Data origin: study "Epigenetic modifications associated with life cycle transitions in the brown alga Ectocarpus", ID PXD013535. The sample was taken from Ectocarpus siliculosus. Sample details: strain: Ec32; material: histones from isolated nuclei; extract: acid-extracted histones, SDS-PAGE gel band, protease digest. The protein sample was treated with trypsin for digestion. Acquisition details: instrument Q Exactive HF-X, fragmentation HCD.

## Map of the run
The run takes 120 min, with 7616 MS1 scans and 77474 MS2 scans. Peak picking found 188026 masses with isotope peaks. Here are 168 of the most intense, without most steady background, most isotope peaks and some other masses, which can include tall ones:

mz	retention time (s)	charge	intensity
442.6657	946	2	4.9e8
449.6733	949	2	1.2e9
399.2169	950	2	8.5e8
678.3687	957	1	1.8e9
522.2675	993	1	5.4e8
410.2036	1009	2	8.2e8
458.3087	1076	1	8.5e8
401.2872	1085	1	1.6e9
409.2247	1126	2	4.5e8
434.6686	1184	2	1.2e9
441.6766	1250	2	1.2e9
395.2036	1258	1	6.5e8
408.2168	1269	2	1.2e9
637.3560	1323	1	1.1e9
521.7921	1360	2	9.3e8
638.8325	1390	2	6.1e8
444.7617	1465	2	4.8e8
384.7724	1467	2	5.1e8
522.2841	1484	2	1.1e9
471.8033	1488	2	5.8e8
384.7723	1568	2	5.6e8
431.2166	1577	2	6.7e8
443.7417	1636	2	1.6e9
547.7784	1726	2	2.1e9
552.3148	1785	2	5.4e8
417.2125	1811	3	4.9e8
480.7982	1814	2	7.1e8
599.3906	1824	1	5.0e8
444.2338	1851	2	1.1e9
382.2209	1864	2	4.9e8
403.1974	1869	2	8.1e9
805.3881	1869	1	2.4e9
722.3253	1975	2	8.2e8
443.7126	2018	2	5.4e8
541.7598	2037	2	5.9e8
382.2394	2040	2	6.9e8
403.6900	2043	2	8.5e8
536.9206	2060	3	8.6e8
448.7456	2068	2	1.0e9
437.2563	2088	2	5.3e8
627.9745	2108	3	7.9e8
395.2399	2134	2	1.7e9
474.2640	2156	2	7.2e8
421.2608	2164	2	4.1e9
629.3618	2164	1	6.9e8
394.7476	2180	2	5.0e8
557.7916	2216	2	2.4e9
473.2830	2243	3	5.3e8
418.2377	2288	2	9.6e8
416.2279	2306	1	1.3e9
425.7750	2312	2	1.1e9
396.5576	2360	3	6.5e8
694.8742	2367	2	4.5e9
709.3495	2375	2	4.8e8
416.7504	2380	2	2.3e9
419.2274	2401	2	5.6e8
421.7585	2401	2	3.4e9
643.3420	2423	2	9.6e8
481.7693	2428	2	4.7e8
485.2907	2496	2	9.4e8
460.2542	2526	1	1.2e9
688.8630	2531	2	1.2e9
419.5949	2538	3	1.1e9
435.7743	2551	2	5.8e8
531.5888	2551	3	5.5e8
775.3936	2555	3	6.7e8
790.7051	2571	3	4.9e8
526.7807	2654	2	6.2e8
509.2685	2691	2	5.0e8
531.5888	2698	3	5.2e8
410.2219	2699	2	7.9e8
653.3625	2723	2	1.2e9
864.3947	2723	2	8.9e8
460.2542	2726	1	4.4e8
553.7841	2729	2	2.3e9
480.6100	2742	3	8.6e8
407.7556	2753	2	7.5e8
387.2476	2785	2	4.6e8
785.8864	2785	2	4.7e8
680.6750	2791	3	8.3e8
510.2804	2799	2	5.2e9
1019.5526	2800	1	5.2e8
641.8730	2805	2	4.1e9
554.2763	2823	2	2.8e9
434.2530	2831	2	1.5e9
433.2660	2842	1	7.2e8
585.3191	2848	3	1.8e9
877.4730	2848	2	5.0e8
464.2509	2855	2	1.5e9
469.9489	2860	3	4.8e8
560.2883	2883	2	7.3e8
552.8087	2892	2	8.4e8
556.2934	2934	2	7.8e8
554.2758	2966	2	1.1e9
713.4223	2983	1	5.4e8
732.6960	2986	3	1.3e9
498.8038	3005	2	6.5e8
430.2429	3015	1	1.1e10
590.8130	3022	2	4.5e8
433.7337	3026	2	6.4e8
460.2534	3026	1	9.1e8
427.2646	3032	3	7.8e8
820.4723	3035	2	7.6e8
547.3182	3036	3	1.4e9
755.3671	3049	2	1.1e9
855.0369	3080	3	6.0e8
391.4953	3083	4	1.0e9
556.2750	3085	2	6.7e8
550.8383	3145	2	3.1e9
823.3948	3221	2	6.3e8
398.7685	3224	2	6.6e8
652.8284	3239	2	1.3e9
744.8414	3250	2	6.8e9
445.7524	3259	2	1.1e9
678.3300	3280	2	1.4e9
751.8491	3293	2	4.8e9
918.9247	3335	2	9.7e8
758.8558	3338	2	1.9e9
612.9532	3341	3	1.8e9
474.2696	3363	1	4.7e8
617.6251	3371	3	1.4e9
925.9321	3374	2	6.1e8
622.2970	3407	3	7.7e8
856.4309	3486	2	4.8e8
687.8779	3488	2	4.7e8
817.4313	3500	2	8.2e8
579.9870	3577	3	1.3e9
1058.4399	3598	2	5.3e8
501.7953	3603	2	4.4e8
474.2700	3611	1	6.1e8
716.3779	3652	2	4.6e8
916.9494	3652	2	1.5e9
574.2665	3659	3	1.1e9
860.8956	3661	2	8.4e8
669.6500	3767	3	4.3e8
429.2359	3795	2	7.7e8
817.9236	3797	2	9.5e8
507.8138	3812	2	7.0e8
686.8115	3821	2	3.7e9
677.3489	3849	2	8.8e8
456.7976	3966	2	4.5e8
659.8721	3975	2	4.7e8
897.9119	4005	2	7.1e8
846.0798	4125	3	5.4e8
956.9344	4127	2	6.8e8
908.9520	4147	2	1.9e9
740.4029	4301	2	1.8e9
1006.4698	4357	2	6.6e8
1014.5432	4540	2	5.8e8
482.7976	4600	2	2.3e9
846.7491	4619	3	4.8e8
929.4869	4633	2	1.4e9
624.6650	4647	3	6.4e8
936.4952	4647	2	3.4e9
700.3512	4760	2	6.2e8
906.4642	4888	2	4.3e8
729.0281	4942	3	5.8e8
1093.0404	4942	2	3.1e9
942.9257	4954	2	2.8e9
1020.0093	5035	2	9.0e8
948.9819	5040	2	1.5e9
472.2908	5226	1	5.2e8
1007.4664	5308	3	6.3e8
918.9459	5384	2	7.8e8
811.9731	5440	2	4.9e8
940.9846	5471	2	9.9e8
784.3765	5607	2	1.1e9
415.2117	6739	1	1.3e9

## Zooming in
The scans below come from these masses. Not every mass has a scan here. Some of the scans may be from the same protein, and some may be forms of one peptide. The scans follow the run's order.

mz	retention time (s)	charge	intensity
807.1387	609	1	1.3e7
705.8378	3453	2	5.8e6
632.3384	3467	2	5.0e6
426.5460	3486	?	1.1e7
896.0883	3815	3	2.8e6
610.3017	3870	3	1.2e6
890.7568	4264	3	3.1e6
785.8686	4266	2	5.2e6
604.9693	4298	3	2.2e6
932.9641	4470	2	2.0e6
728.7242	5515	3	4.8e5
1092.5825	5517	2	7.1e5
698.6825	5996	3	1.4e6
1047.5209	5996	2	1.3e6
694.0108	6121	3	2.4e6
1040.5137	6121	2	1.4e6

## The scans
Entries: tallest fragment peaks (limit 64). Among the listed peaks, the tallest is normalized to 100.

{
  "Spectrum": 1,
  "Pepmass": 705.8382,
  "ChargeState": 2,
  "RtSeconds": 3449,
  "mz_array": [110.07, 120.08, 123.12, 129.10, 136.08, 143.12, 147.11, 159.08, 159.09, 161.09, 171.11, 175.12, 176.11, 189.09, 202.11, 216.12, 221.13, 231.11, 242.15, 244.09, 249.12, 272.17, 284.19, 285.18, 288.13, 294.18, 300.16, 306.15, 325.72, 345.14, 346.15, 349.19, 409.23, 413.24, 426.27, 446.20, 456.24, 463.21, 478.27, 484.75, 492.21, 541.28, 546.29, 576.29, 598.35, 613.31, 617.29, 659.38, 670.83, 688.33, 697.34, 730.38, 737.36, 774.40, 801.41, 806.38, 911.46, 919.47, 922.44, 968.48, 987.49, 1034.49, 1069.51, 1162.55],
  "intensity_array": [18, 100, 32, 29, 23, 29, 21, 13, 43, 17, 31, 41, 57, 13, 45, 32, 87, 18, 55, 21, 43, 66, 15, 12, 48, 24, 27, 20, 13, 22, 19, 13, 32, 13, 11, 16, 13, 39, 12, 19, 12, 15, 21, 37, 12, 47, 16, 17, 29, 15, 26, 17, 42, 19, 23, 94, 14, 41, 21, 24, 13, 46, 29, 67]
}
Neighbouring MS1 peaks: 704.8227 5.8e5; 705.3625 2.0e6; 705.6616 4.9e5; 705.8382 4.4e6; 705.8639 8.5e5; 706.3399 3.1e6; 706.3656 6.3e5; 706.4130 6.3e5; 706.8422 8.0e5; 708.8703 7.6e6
Ranking:
* FTGADLTEIC(+57.02)QR	firm, 99%
Peak annotations:
120.08	Imm-F
175.12	y1
221.13	a2
231.11	b2-18
244.09	GAD internal
249.12	b2
288.13	b3-18
300.16	ADL internal
306.15	b3
345.14	TGAD internal
463.21	y3
492.21	b5
576.29	y4
688.33	b7-18
806.38	y6
919.47	y7
1034.49	y8
1162.55	y10

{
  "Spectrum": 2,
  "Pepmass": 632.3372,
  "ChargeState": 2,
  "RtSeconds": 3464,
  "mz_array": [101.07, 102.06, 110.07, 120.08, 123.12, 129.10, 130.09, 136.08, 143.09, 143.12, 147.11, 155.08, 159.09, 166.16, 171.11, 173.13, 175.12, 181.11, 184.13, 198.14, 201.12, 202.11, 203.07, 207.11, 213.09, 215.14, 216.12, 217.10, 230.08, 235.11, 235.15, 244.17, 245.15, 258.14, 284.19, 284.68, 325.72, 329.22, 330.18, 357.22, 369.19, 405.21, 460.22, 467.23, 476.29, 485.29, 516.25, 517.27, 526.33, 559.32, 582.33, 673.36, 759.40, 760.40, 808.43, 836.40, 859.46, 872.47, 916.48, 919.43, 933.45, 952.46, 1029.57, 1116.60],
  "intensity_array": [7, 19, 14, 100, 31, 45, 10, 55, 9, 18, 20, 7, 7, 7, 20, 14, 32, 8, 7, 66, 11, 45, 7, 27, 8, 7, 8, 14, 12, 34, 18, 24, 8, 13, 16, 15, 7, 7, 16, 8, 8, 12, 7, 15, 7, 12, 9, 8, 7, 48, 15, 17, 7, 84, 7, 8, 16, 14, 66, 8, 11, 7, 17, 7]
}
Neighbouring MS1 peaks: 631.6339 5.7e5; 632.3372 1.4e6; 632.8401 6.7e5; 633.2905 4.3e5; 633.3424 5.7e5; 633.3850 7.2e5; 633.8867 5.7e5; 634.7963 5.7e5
Ranking:
* FSLGVSNPSSLR	firm, 99%
Peak annotations:
120.08	Imm-F
143.12	LG-28 internal
171.11	LG internal
173.13	SL-28 internal
175.12	y1
201.12	SL internal
207.11	a2
217.10	b2-18
235.11	b2
258.14	SLG internal
330.18	b3-18
405.21	b4
559.32	y5
673.36	y6
760.40	y7
859.46	y8
916.48	y9
1029.57	y10
1116.60	y11

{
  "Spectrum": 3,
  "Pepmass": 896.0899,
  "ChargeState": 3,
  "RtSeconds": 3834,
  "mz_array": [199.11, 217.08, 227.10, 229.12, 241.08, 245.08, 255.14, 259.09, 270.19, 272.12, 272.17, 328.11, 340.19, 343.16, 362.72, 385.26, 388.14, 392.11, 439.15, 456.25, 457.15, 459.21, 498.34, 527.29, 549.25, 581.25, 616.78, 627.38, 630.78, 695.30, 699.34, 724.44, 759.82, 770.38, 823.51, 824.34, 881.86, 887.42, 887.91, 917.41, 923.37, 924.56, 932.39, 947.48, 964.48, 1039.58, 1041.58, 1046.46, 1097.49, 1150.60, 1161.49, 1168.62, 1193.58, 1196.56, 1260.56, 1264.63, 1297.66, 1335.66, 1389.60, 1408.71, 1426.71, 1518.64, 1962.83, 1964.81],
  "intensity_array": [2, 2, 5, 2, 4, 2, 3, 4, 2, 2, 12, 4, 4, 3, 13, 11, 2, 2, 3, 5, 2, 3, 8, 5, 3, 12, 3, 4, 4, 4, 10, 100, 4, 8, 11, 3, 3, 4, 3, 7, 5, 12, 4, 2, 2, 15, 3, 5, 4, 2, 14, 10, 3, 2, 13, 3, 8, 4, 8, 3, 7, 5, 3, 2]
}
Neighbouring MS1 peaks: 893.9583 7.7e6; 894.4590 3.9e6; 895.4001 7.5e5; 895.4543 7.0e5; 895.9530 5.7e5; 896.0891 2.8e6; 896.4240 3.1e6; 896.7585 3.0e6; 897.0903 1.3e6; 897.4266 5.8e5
Ranking:
* LRGEAGDAM(+15.99)EDVEEEDTVPEILPR	firm, 99%
Peak annotations:
199.11	PE-28 internal
217.08	DT internal
227.10	PE internal
229.12	VE internal
241.08	EE-18 internal
245.08	ED internal
255.14	y2-17
259.09	EE internal
270.19	b2
272.17	y2
340.19	PEI internal
362.72	y6(2+)
385.26	y3
388.14	EEE internal
392.11	M(+15.99)ED internal
456.25	b4
459.21	b9(2+)
498.34	y4
527.29	b5
581.25	b11(2+)
627.38	y5
630.78	b12(2+)
695.30	b13(2+)
699.34	b7
724.44	y6
759.82	b14(2+)
770.38	b8
823.51	y7
824.34	b15(2+)
881.86	b16(2+)
917.41	b9
923.37	b17-18(2+)
924.56	y8
932.39	b17(2+)
1039.58	y9
1046.46	b10
1097.49	b11-64
1150.60	y10-18
1161.49	b11
1168.62	y10
1196.56	b12-64
1260.56	b12
1297.66	y11
1389.60	b13
1426.71	y12
1518.64	b14
1962.83	b18

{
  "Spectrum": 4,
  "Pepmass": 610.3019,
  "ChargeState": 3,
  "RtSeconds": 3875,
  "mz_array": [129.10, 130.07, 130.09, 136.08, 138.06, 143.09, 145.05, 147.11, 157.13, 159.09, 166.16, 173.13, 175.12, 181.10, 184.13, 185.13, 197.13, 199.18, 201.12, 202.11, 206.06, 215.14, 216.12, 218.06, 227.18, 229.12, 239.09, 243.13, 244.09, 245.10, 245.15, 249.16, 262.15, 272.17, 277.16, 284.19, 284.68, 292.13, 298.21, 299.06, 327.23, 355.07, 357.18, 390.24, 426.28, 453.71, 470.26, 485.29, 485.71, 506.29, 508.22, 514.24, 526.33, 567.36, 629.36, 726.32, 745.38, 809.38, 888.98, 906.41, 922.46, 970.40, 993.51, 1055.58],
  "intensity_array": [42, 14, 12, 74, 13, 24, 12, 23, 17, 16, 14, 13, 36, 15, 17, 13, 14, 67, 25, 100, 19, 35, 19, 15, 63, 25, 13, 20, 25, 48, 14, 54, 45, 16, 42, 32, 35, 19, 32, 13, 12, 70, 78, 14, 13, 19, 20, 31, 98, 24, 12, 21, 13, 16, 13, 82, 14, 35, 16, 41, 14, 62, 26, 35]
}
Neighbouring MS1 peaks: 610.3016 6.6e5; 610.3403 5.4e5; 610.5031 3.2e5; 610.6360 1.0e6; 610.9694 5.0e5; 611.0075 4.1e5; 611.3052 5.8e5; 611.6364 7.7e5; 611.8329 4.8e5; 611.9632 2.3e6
Ranking:
* LDQLIYIPM(+15.99)PDHDSR	firm, 99%
Peak annotations:
136.08	Imm-Y
175.12	y1
201.12	a2
229.12	b2
262.15	y2
357.18	b3
390.24	LIY internal
453.71	y8-64(2+)
470.26	b4
485.71	y8(2+)
514.24	y4
726.32	y6
906.41	y8-64
970.40	y8

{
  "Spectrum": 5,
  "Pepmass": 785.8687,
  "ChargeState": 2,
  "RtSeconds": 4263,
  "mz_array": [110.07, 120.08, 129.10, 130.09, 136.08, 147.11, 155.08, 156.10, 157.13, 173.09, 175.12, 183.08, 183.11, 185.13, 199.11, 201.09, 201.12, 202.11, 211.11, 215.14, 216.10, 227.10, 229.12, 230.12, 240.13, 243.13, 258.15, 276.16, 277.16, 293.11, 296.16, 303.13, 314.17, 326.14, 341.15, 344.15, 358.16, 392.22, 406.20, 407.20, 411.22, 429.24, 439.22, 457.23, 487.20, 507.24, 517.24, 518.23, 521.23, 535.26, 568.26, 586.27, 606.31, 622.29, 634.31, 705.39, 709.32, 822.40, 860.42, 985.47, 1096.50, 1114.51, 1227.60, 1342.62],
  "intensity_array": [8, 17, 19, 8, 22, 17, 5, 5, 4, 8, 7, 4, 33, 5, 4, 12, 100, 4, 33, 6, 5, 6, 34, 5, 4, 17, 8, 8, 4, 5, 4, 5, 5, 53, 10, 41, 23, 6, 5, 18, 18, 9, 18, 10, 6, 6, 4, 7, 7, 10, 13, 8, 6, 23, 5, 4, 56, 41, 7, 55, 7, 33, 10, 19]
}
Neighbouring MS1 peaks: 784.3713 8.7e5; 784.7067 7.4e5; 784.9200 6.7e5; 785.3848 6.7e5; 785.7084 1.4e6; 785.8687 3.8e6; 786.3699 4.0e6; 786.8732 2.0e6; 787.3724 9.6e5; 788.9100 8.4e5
Ranking:
* EVDLEYLSSQMEK	firm, 99%
Peak annotations:
129.10	y1-18
130.09	y1-17
136.08	Imm-Y
147.11	y1
201.12	a2
211.11	b2-18
215.14	LE-28 internal
216.10	SQ internal
229.12	b2
243.13	LE internal
258.15	y2-18
276.16	y2
277.16	YL internal
293.11	EY internal
303.13	SSQ internal
326.14	b3-18
344.15	b3
358.16	DLE internal
406.20	LEY internal
407.20	y3
429.24	a4
439.22	b4-18
457.23	b4
517.24	y4-18
518.23	y4-17
521.23	DLEY internal
535.26	y4
568.26	b5-18
586.27	b5
622.29	y5
709.32	y6
822.40	y7
985.47	y8
1096.50	y9-18
1114.51	y9
1227.60	y10
1342.62	y11
Likely also present: EALM(+15.99)TTVHAM(+15.99)TATQMVVDGTSK (3+, m/z 785.37): b3 314.17, y4 392.22, y5 507.24, y6 606.31

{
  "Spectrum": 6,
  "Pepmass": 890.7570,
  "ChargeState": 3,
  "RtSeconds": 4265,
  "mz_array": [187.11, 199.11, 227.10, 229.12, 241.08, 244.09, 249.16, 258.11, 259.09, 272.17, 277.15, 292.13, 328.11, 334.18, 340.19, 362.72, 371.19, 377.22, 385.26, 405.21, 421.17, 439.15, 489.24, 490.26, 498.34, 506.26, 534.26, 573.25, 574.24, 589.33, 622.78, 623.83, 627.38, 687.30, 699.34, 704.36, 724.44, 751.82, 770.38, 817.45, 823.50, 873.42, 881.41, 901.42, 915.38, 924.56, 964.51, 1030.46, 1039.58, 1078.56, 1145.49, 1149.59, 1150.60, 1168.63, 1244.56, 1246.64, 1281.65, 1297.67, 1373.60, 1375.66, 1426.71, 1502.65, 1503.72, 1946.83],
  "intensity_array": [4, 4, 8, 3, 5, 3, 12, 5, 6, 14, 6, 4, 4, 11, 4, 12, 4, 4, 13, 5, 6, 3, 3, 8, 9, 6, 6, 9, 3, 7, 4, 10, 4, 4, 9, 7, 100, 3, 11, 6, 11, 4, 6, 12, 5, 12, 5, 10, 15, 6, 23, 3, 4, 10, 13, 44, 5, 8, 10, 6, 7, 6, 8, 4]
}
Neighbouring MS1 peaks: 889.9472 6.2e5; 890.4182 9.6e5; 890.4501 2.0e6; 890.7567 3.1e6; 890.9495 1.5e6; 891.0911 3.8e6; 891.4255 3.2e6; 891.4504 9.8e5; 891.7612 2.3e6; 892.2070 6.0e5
Relative to scan 3, the neutral mass is about 16.00 Da lighter. The peaks in common include that scan's y6, y6(2+), y7, y8, y9, y10, y11 and y12. Shifted by that mass, divided by the ion's charge: scan 3's b9 to 901.42, b10 to 1030.46, b11 to 1145.49, b11(2+) to 573.25, b12 to 1244.56.
Ranking:
* LRGEAGDAMEDVEEEDTVPEILPR	firm, 99%
Peak annotations:
199.11	PE-28 internal
227.10	PE internal
229.12	VE internal
241.08	EE-18 internal
244.09	AGD internal
258.11	GEA internal
259.09	EE internal
272.17	y2
340.19	PEI internal
362.72	y6(2+)
385.26	y3
498.34	y4
573.25	b11(2+)
622.78	b12(2+)
627.38	y5
687.30	b13(2+)
699.34	b7
724.44	y6
751.82	b14(2+)
770.38	b8
823.50	y7
873.42	a9
901.42	b9
915.38	b17-18(2+)
924.56	y8
1030.46	b10
1039.58	y9
1145.49	b11
1150.60	y10-18
1168.63	y10
1244.56	b12
1297.67	y11
1373.60	b13
1426.71	y12
1502.65	b14
1946.83	b18

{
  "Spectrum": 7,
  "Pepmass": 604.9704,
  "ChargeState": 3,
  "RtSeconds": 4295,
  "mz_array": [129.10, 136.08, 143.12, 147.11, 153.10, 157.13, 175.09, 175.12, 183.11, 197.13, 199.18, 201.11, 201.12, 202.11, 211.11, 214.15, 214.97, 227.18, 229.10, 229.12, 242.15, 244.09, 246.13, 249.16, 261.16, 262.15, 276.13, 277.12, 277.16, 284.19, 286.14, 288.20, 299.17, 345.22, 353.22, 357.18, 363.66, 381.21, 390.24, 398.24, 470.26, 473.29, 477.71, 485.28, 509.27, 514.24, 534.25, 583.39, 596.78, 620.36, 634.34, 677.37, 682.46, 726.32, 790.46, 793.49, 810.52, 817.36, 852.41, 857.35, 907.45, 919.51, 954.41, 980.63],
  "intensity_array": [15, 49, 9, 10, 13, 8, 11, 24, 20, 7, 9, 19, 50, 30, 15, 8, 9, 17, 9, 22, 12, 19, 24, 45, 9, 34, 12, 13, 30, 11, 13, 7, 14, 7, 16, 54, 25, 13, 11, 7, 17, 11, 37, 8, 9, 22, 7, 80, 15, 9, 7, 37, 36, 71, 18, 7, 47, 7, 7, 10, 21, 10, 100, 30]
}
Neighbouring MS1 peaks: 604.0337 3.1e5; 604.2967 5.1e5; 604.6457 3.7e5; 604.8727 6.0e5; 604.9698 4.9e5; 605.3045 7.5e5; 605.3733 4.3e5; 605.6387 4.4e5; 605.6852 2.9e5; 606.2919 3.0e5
Compared with scan 4, the neutral mass is about 15.99 Da lighter. The peaks in common include that scan's b2, b3, b4, y1, y2, y4 and y6. Moved by the same mass, divided by the ion's charge: scan 4's y8 to 954.41, y8(2+) to 477.71.
Ranking:
* LDQLIYIPMPDHDSR	firm, 99%
Peak annotations:
136.08	Imm-Y
175.12	y1
201.12	a2
211.11	b2-18
229.12	b2
262.15	y2
357.18	b3
363.66	y6(2+)
390.24	LIY internal
470.26	b4
477.71	y8(2+)
514.24	y4
534.25	y9(2+)
726.32	y6
857.35	y7
954.41	y8

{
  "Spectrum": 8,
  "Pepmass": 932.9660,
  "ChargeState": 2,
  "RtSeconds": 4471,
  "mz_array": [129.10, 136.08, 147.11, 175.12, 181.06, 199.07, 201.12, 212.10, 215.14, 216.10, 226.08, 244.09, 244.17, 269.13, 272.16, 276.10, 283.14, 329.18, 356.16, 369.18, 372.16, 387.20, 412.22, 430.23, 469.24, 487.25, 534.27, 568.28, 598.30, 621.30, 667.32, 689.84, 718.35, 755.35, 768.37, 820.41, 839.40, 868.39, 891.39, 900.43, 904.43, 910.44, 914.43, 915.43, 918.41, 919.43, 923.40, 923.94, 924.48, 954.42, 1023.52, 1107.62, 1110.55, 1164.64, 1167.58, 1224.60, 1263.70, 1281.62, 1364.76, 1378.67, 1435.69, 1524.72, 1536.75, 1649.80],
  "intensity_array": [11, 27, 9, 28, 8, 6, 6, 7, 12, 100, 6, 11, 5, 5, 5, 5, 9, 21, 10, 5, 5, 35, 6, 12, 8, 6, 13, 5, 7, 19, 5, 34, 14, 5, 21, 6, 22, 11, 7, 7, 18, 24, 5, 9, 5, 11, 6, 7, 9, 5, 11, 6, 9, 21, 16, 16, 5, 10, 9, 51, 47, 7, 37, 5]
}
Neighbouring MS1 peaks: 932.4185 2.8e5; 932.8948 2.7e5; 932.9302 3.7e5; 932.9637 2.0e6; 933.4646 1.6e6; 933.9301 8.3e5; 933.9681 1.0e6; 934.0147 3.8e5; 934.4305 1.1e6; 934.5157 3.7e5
Ranking:
* SQITGPGGGSLAAFSFPDR	firm, 99%
Peak annotations:
175.12	y1
199.07	b2-17
201.12	SL internal
212.10	GPG internal
215.14	IT internal
216.10	b2
269.13	GPGG internal
272.16	ITG internal
329.18	b3
356.16	PGGGS internal
387.20	y3
412.22	b4-18
430.23	b4
469.24	b5-18
487.25	b5
534.27	y4
621.30	y5
689.84	y14(2+)
718.35	y15(2+)
768.37	y6
839.40	y7
910.44	y8
1023.52	y9
1110.55	y10
1167.58	y11
1224.60	y12
1281.62	y13
1378.67	y14
1435.69	y15
1536.75	y16

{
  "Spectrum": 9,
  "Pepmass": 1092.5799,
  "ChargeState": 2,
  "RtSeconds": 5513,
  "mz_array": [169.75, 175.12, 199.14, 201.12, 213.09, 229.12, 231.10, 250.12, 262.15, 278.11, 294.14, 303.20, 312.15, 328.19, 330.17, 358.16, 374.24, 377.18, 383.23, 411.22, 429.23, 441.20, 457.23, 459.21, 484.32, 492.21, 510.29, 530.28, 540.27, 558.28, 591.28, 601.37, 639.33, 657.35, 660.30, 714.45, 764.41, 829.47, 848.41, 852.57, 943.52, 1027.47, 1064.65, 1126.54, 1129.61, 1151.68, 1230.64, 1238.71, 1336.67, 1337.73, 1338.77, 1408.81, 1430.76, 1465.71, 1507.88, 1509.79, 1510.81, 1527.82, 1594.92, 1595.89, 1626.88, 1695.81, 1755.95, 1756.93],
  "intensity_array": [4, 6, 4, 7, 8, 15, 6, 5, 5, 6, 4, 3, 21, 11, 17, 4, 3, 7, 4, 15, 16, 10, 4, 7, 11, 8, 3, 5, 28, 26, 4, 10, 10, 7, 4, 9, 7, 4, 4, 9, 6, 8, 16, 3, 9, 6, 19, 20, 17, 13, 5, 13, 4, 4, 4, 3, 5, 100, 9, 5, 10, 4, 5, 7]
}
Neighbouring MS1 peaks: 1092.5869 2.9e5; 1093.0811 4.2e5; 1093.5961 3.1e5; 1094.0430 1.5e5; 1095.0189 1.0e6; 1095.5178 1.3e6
Ranking:
* ETVVEVPTVTWNDIGGLAGVK	firm, 99%
Peak annotations:
199.14	VV internal
201.12	TV internal
213.09	b2-18
229.12	VE internal
231.10	b2
303.20	y3
312.15	b3-18
328.19	VVE internal
330.17	b3
374.24	y4
411.22	b4-18
429.23	b4
530.28	a5
540.27	b5-18
558.28	b5
601.37	y7
639.33	b6-18
657.35	b6
714.45	y8
764.41	y15(2+)
829.47	y9
943.52	y10
1129.61	y11
1230.64	y12
1430.76	y14
1527.82	y15
1626.88	y16

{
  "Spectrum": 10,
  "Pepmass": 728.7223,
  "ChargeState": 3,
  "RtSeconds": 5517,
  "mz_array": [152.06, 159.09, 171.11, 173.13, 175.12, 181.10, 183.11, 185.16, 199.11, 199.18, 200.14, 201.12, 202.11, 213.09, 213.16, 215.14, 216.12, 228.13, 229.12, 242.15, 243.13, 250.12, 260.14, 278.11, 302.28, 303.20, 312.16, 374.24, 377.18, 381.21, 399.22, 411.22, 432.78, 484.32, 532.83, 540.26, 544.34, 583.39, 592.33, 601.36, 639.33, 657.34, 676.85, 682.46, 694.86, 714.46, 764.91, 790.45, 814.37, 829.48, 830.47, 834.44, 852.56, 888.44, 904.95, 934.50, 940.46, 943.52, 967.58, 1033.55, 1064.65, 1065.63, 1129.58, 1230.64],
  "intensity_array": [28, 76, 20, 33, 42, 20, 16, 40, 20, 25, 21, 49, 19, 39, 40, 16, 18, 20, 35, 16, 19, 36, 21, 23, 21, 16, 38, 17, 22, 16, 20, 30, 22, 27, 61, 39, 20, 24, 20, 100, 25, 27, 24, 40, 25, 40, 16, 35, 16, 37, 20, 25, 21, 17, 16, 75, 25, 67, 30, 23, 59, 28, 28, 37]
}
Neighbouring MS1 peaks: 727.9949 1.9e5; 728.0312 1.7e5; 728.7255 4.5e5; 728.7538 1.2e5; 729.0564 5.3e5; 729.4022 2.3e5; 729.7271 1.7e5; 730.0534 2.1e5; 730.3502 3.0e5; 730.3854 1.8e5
Same neutral mass as scan 9, at another charge and at about the same time. The peaks in common include scan 9's y3, y4, y7, y8, y9, y10, y11 and y12.
Ranking:
* ETVVEVPTVTWNDIGGLAGVK	firm, 99%
Peak annotations:
159.09	Imm-W
213.09	b2-18
228.13	IGG internal
242.15	GLA internal
303.20	y3
312.16	b3-18
374.24	y4
399.22	PTVT internal
411.22	b4-18
540.26	b5-18
544.34	y6
601.36	y7
639.33	b6-18
657.34	b6
714.46	y8
829.48	y9
943.52	y10
1129.58	y11
1230.64	y12

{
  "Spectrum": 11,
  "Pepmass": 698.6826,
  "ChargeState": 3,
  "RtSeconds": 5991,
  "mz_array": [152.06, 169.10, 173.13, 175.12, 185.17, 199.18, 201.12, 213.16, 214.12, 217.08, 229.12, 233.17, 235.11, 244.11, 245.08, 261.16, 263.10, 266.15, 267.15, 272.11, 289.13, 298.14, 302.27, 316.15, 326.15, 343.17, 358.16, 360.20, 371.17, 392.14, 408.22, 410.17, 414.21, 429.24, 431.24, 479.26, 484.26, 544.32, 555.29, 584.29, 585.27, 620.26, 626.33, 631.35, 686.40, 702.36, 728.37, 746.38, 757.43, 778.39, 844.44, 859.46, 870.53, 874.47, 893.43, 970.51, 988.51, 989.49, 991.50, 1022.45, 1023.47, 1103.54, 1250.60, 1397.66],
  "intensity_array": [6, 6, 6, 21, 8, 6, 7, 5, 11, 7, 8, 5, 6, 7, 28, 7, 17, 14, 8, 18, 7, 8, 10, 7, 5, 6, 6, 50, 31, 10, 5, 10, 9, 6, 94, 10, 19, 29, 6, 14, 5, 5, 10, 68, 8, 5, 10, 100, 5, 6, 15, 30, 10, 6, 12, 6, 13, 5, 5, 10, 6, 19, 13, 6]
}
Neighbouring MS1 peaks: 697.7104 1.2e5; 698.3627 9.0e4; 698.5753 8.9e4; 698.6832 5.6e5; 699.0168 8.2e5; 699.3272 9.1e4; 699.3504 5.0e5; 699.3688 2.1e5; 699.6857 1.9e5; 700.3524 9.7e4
Ranking:
* AAAPC(+71.04)VLFFDELDSIAGQR	fair, 70%
Peak annotations:
169.10	AP internal
173.13	SI-28 internal
175.12	y1
185.17	VL-28 internal
201.12	SI internal
213.16	VL internal
214.12	b3
217.08	DE-28 internal
229.12	LD internal
233.17	LF-28 internal
235.11	FD-28 internal
244.11	PC(+71.04)-28 internal
245.08	DE internal
261.16	LF internal
263.10	FD internal
272.11	PC(+71.04) internal
298.14	LDS-18 internal
316.15	LDS internal
343.17	y3-17
358.16	DEL internal
360.20	y3
371.17	PC(+71.04)V internal
392.14	FDE internal
410.17	FFD internal
414.21	y4-17
429.24	LDSI internal
431.24	y4
484.26	PC(+71.04)VL internal
544.32	y5
584.29	b6
631.35	y6
728.37	y7-18
746.38	y7
778.39	PC(+71.04)VLFF internal
844.44	b8
859.46	y8
988.51	y9
991.50	b9
1103.54	y10
1250.60	y11
1397.66	y12

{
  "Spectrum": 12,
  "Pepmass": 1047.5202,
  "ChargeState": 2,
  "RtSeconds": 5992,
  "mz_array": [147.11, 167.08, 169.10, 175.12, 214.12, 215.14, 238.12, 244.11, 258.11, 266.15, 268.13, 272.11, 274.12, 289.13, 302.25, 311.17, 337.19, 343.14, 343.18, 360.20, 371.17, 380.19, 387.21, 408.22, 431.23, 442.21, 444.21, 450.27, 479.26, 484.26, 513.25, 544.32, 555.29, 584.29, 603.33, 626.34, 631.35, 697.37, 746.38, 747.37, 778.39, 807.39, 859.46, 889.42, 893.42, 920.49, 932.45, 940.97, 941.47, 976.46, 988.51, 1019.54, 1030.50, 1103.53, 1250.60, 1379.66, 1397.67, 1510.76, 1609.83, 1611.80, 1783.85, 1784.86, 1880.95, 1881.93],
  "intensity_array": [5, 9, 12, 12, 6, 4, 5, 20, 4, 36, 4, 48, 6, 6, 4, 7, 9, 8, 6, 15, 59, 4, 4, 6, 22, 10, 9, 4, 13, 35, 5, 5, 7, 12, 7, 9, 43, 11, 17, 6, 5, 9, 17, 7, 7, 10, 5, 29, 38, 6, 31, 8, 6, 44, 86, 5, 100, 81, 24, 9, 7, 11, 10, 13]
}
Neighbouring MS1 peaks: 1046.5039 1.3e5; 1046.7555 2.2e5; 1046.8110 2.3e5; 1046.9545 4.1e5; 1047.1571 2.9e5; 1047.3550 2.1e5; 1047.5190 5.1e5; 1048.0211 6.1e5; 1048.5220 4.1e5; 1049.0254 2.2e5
Ranking:
* AAAPC(+71.04)VLFFDELDSIAGQR	fair, 75%
Peak annotations:
169.10	AP internal
175.12	y1
214.12	b3
244.11	PC(+71.04)-28 internal
272.11	PC(+71.04) internal
274.12	C(+71.04)V internal
311.17	b4
360.20	y3
371.17	PC(+71.04)V internal
387.21	C(+71.04)VL internal
431.23	y4
442.21	APC(+71.04)V internal
484.26	PC(+71.04)VL internal
544.32	y5
584.29	b6
631.35	y6
697.37	b7
746.38	y7
747.37	y13-17(2+)
778.39	PC(+71.04)VLFF internal
859.46	y8
932.45	y16-17(2+)
940.97	y16(2+)
941.47	y16(2+) isotope
988.51	y9
1103.53	y10
1250.60	y11
1379.66	y12-18
1397.67	y12
1510.76	y13
1609.83	y14

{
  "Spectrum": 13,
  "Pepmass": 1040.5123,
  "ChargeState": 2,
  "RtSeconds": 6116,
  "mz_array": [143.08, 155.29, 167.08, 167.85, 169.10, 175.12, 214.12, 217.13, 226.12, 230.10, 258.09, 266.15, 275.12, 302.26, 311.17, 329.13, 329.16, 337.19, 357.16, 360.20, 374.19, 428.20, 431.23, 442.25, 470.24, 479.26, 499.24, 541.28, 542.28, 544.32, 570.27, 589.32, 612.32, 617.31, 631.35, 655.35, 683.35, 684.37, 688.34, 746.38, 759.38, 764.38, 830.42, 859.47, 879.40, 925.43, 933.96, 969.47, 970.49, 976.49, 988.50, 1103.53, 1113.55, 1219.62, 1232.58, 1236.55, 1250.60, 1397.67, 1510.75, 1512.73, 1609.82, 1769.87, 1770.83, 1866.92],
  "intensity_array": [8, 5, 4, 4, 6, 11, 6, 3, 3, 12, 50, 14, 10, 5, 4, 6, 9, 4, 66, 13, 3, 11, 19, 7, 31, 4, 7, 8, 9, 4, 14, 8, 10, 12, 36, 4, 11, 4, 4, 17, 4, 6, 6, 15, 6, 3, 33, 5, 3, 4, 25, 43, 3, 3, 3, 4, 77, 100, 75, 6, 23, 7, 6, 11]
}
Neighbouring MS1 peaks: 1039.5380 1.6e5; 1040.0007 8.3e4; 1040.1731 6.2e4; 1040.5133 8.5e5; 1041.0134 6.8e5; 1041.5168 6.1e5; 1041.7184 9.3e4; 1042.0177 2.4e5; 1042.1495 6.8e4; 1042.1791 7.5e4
Ranking:
* AAAPC(+57.02)VLFFDELDSIAGQR	firm, 99%
Peak annotations:
143.08	b2
169.10	AP internal
175.12	y1
214.12	b3
230.10	PC(+57.02)-28 internal
258.09	PC(+57.02) internal
311.17	b4
329.13	APC(+57.02) internal
357.16	PC(+57.02)V internal
360.20	y3
428.20	APC(+57.02)V internal
431.23	y4
470.24	PC(+57.02)VL internal
542.28	a6
544.32	y5
570.27	b6
617.31	PC(+57.02)VLF internal
631.35	y6
683.35	b7
746.38	y7
764.38	PC(+57.02)VLFF internal
830.42	b8
859.47	y8
933.96	y16(2+)
969.47	y17(2+)
970.49	y9-18
988.50	y9
1103.53	y10
1232.58	y11-18
1250.60	y11
1397.67	y12
1510.75	y13
1609.82	y14
1866.92	y16

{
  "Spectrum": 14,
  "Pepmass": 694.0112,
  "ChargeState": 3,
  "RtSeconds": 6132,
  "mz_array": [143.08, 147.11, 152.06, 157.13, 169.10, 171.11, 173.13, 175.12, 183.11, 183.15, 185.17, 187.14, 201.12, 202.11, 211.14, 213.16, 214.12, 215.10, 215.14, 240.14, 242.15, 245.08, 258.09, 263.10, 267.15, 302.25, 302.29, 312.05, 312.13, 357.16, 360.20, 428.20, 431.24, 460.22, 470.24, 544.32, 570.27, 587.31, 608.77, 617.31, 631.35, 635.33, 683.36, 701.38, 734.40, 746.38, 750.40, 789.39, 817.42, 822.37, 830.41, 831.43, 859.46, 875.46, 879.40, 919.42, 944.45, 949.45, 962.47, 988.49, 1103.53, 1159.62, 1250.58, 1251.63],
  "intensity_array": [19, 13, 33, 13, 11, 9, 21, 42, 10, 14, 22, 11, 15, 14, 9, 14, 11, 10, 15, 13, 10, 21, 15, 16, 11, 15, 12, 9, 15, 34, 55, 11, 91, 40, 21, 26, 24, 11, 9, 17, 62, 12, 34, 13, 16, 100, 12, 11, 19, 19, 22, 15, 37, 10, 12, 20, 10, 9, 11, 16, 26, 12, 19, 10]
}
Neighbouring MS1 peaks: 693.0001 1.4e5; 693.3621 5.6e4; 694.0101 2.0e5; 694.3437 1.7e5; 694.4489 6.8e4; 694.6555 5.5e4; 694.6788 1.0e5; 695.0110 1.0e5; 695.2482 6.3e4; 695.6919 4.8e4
Same neutral mass as scan 13, at another charge and at about the same time. Shared peaks include scan 13's y1, y3, y4, y5, y6, y7, y8 and y10.
Ranking:
* AAAPC(+57.02)VLFFDELDSIAGQR	firm, 99%
Peak annotations:
143.08	b2
169.10	AP internal
173.13	SI-28 internal
175.12	y1
183.11	SI-18 internal
185.17	VL-28 internal
201.12	SI internal
213.16	VL internal
214.12	b3
240.14	AAP internal
242.15	IAG internal
245.08	DE internal
258.09	PC(+57.02) internal
263.10	FD internal
357.16	PC(+57.02)V internal
360.20	y3
428.20	APC(+57.02)V internal
431.24	y4
470.24	PC(+57.02)VL internal
544.32	y5
570.27	b6
617.31	PC(+57.02)VLF internal
631.35	y6
683.36	b7
746.38	y7
830.41	b8
859.46	y8
1103.53	y10

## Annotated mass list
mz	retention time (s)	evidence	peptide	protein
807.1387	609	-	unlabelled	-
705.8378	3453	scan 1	FTGADLTEIC(+57.02)QR	Uncharacterized protein (D8LBW0)
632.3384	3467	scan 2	FSLGVSNPSSLR	Uncharacterized protein (D8LBW0)
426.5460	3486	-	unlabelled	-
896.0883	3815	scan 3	LRGEAGDAM(+15.99)EDVEEEDTVPEILPR	Uncharacterized protein (D8LBW0)
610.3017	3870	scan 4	LDQLIYIPM(+15.99)PDHDSR	Uncharacterized protein (D8LBW0)
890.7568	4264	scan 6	LRGEAGDAMEDVEEEDTVPEILPR	Uncharacterized protein (D8LBW0)
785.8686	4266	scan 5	EVDLEYLSSQMEK	Uncharacterized protein (D8LBW0)
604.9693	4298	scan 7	LDQLIYIPMPDHDSR	Uncharacterized protein (D8LBW0)
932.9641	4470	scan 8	SQITGPGGGSLAAFSFPDR	Uncharacterized protein (D8LBW0)
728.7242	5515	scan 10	ETVVEVPTVTWNDIGGLAGVK	Uncharacterized protein (D8LBW0)
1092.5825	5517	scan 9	ETVVEVPTVTWNDIGGLAGVK	Uncharacterized protein (D8LBW0)
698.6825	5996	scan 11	AAAPC(+71.04)VLFFDELDSIAGQR (uncertain)	Uncharacterized protein (D8LBW0), if the peptide is right
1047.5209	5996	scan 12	AAAPC(+71.04)VLFFDELDSIAGQR (uncertain)	Uncharacterized protein (D8LBW0), if the peptide is right
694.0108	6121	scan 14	AAAPC(+57.02)VLFFDELDSIAGQR	Uncharacterized protein (D8LBW0)
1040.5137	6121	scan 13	AAAPC(+57.02)VLFFDELDSIAGQR	Uncharacterized protein (D8LBW0)

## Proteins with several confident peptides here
- Scans 1, 2, 3, 4, 5, 6, 7, 8, 9, 10, 13 and 14: 8 peptides of Uncharacterized protein (Esi_0010_0010, D8LBW0). These scans cover residues 474-506, 588-606, 659-673, 689-713, 732-755 and 788-806 of its 831 residues. Scans 11 and 12 may belong here too.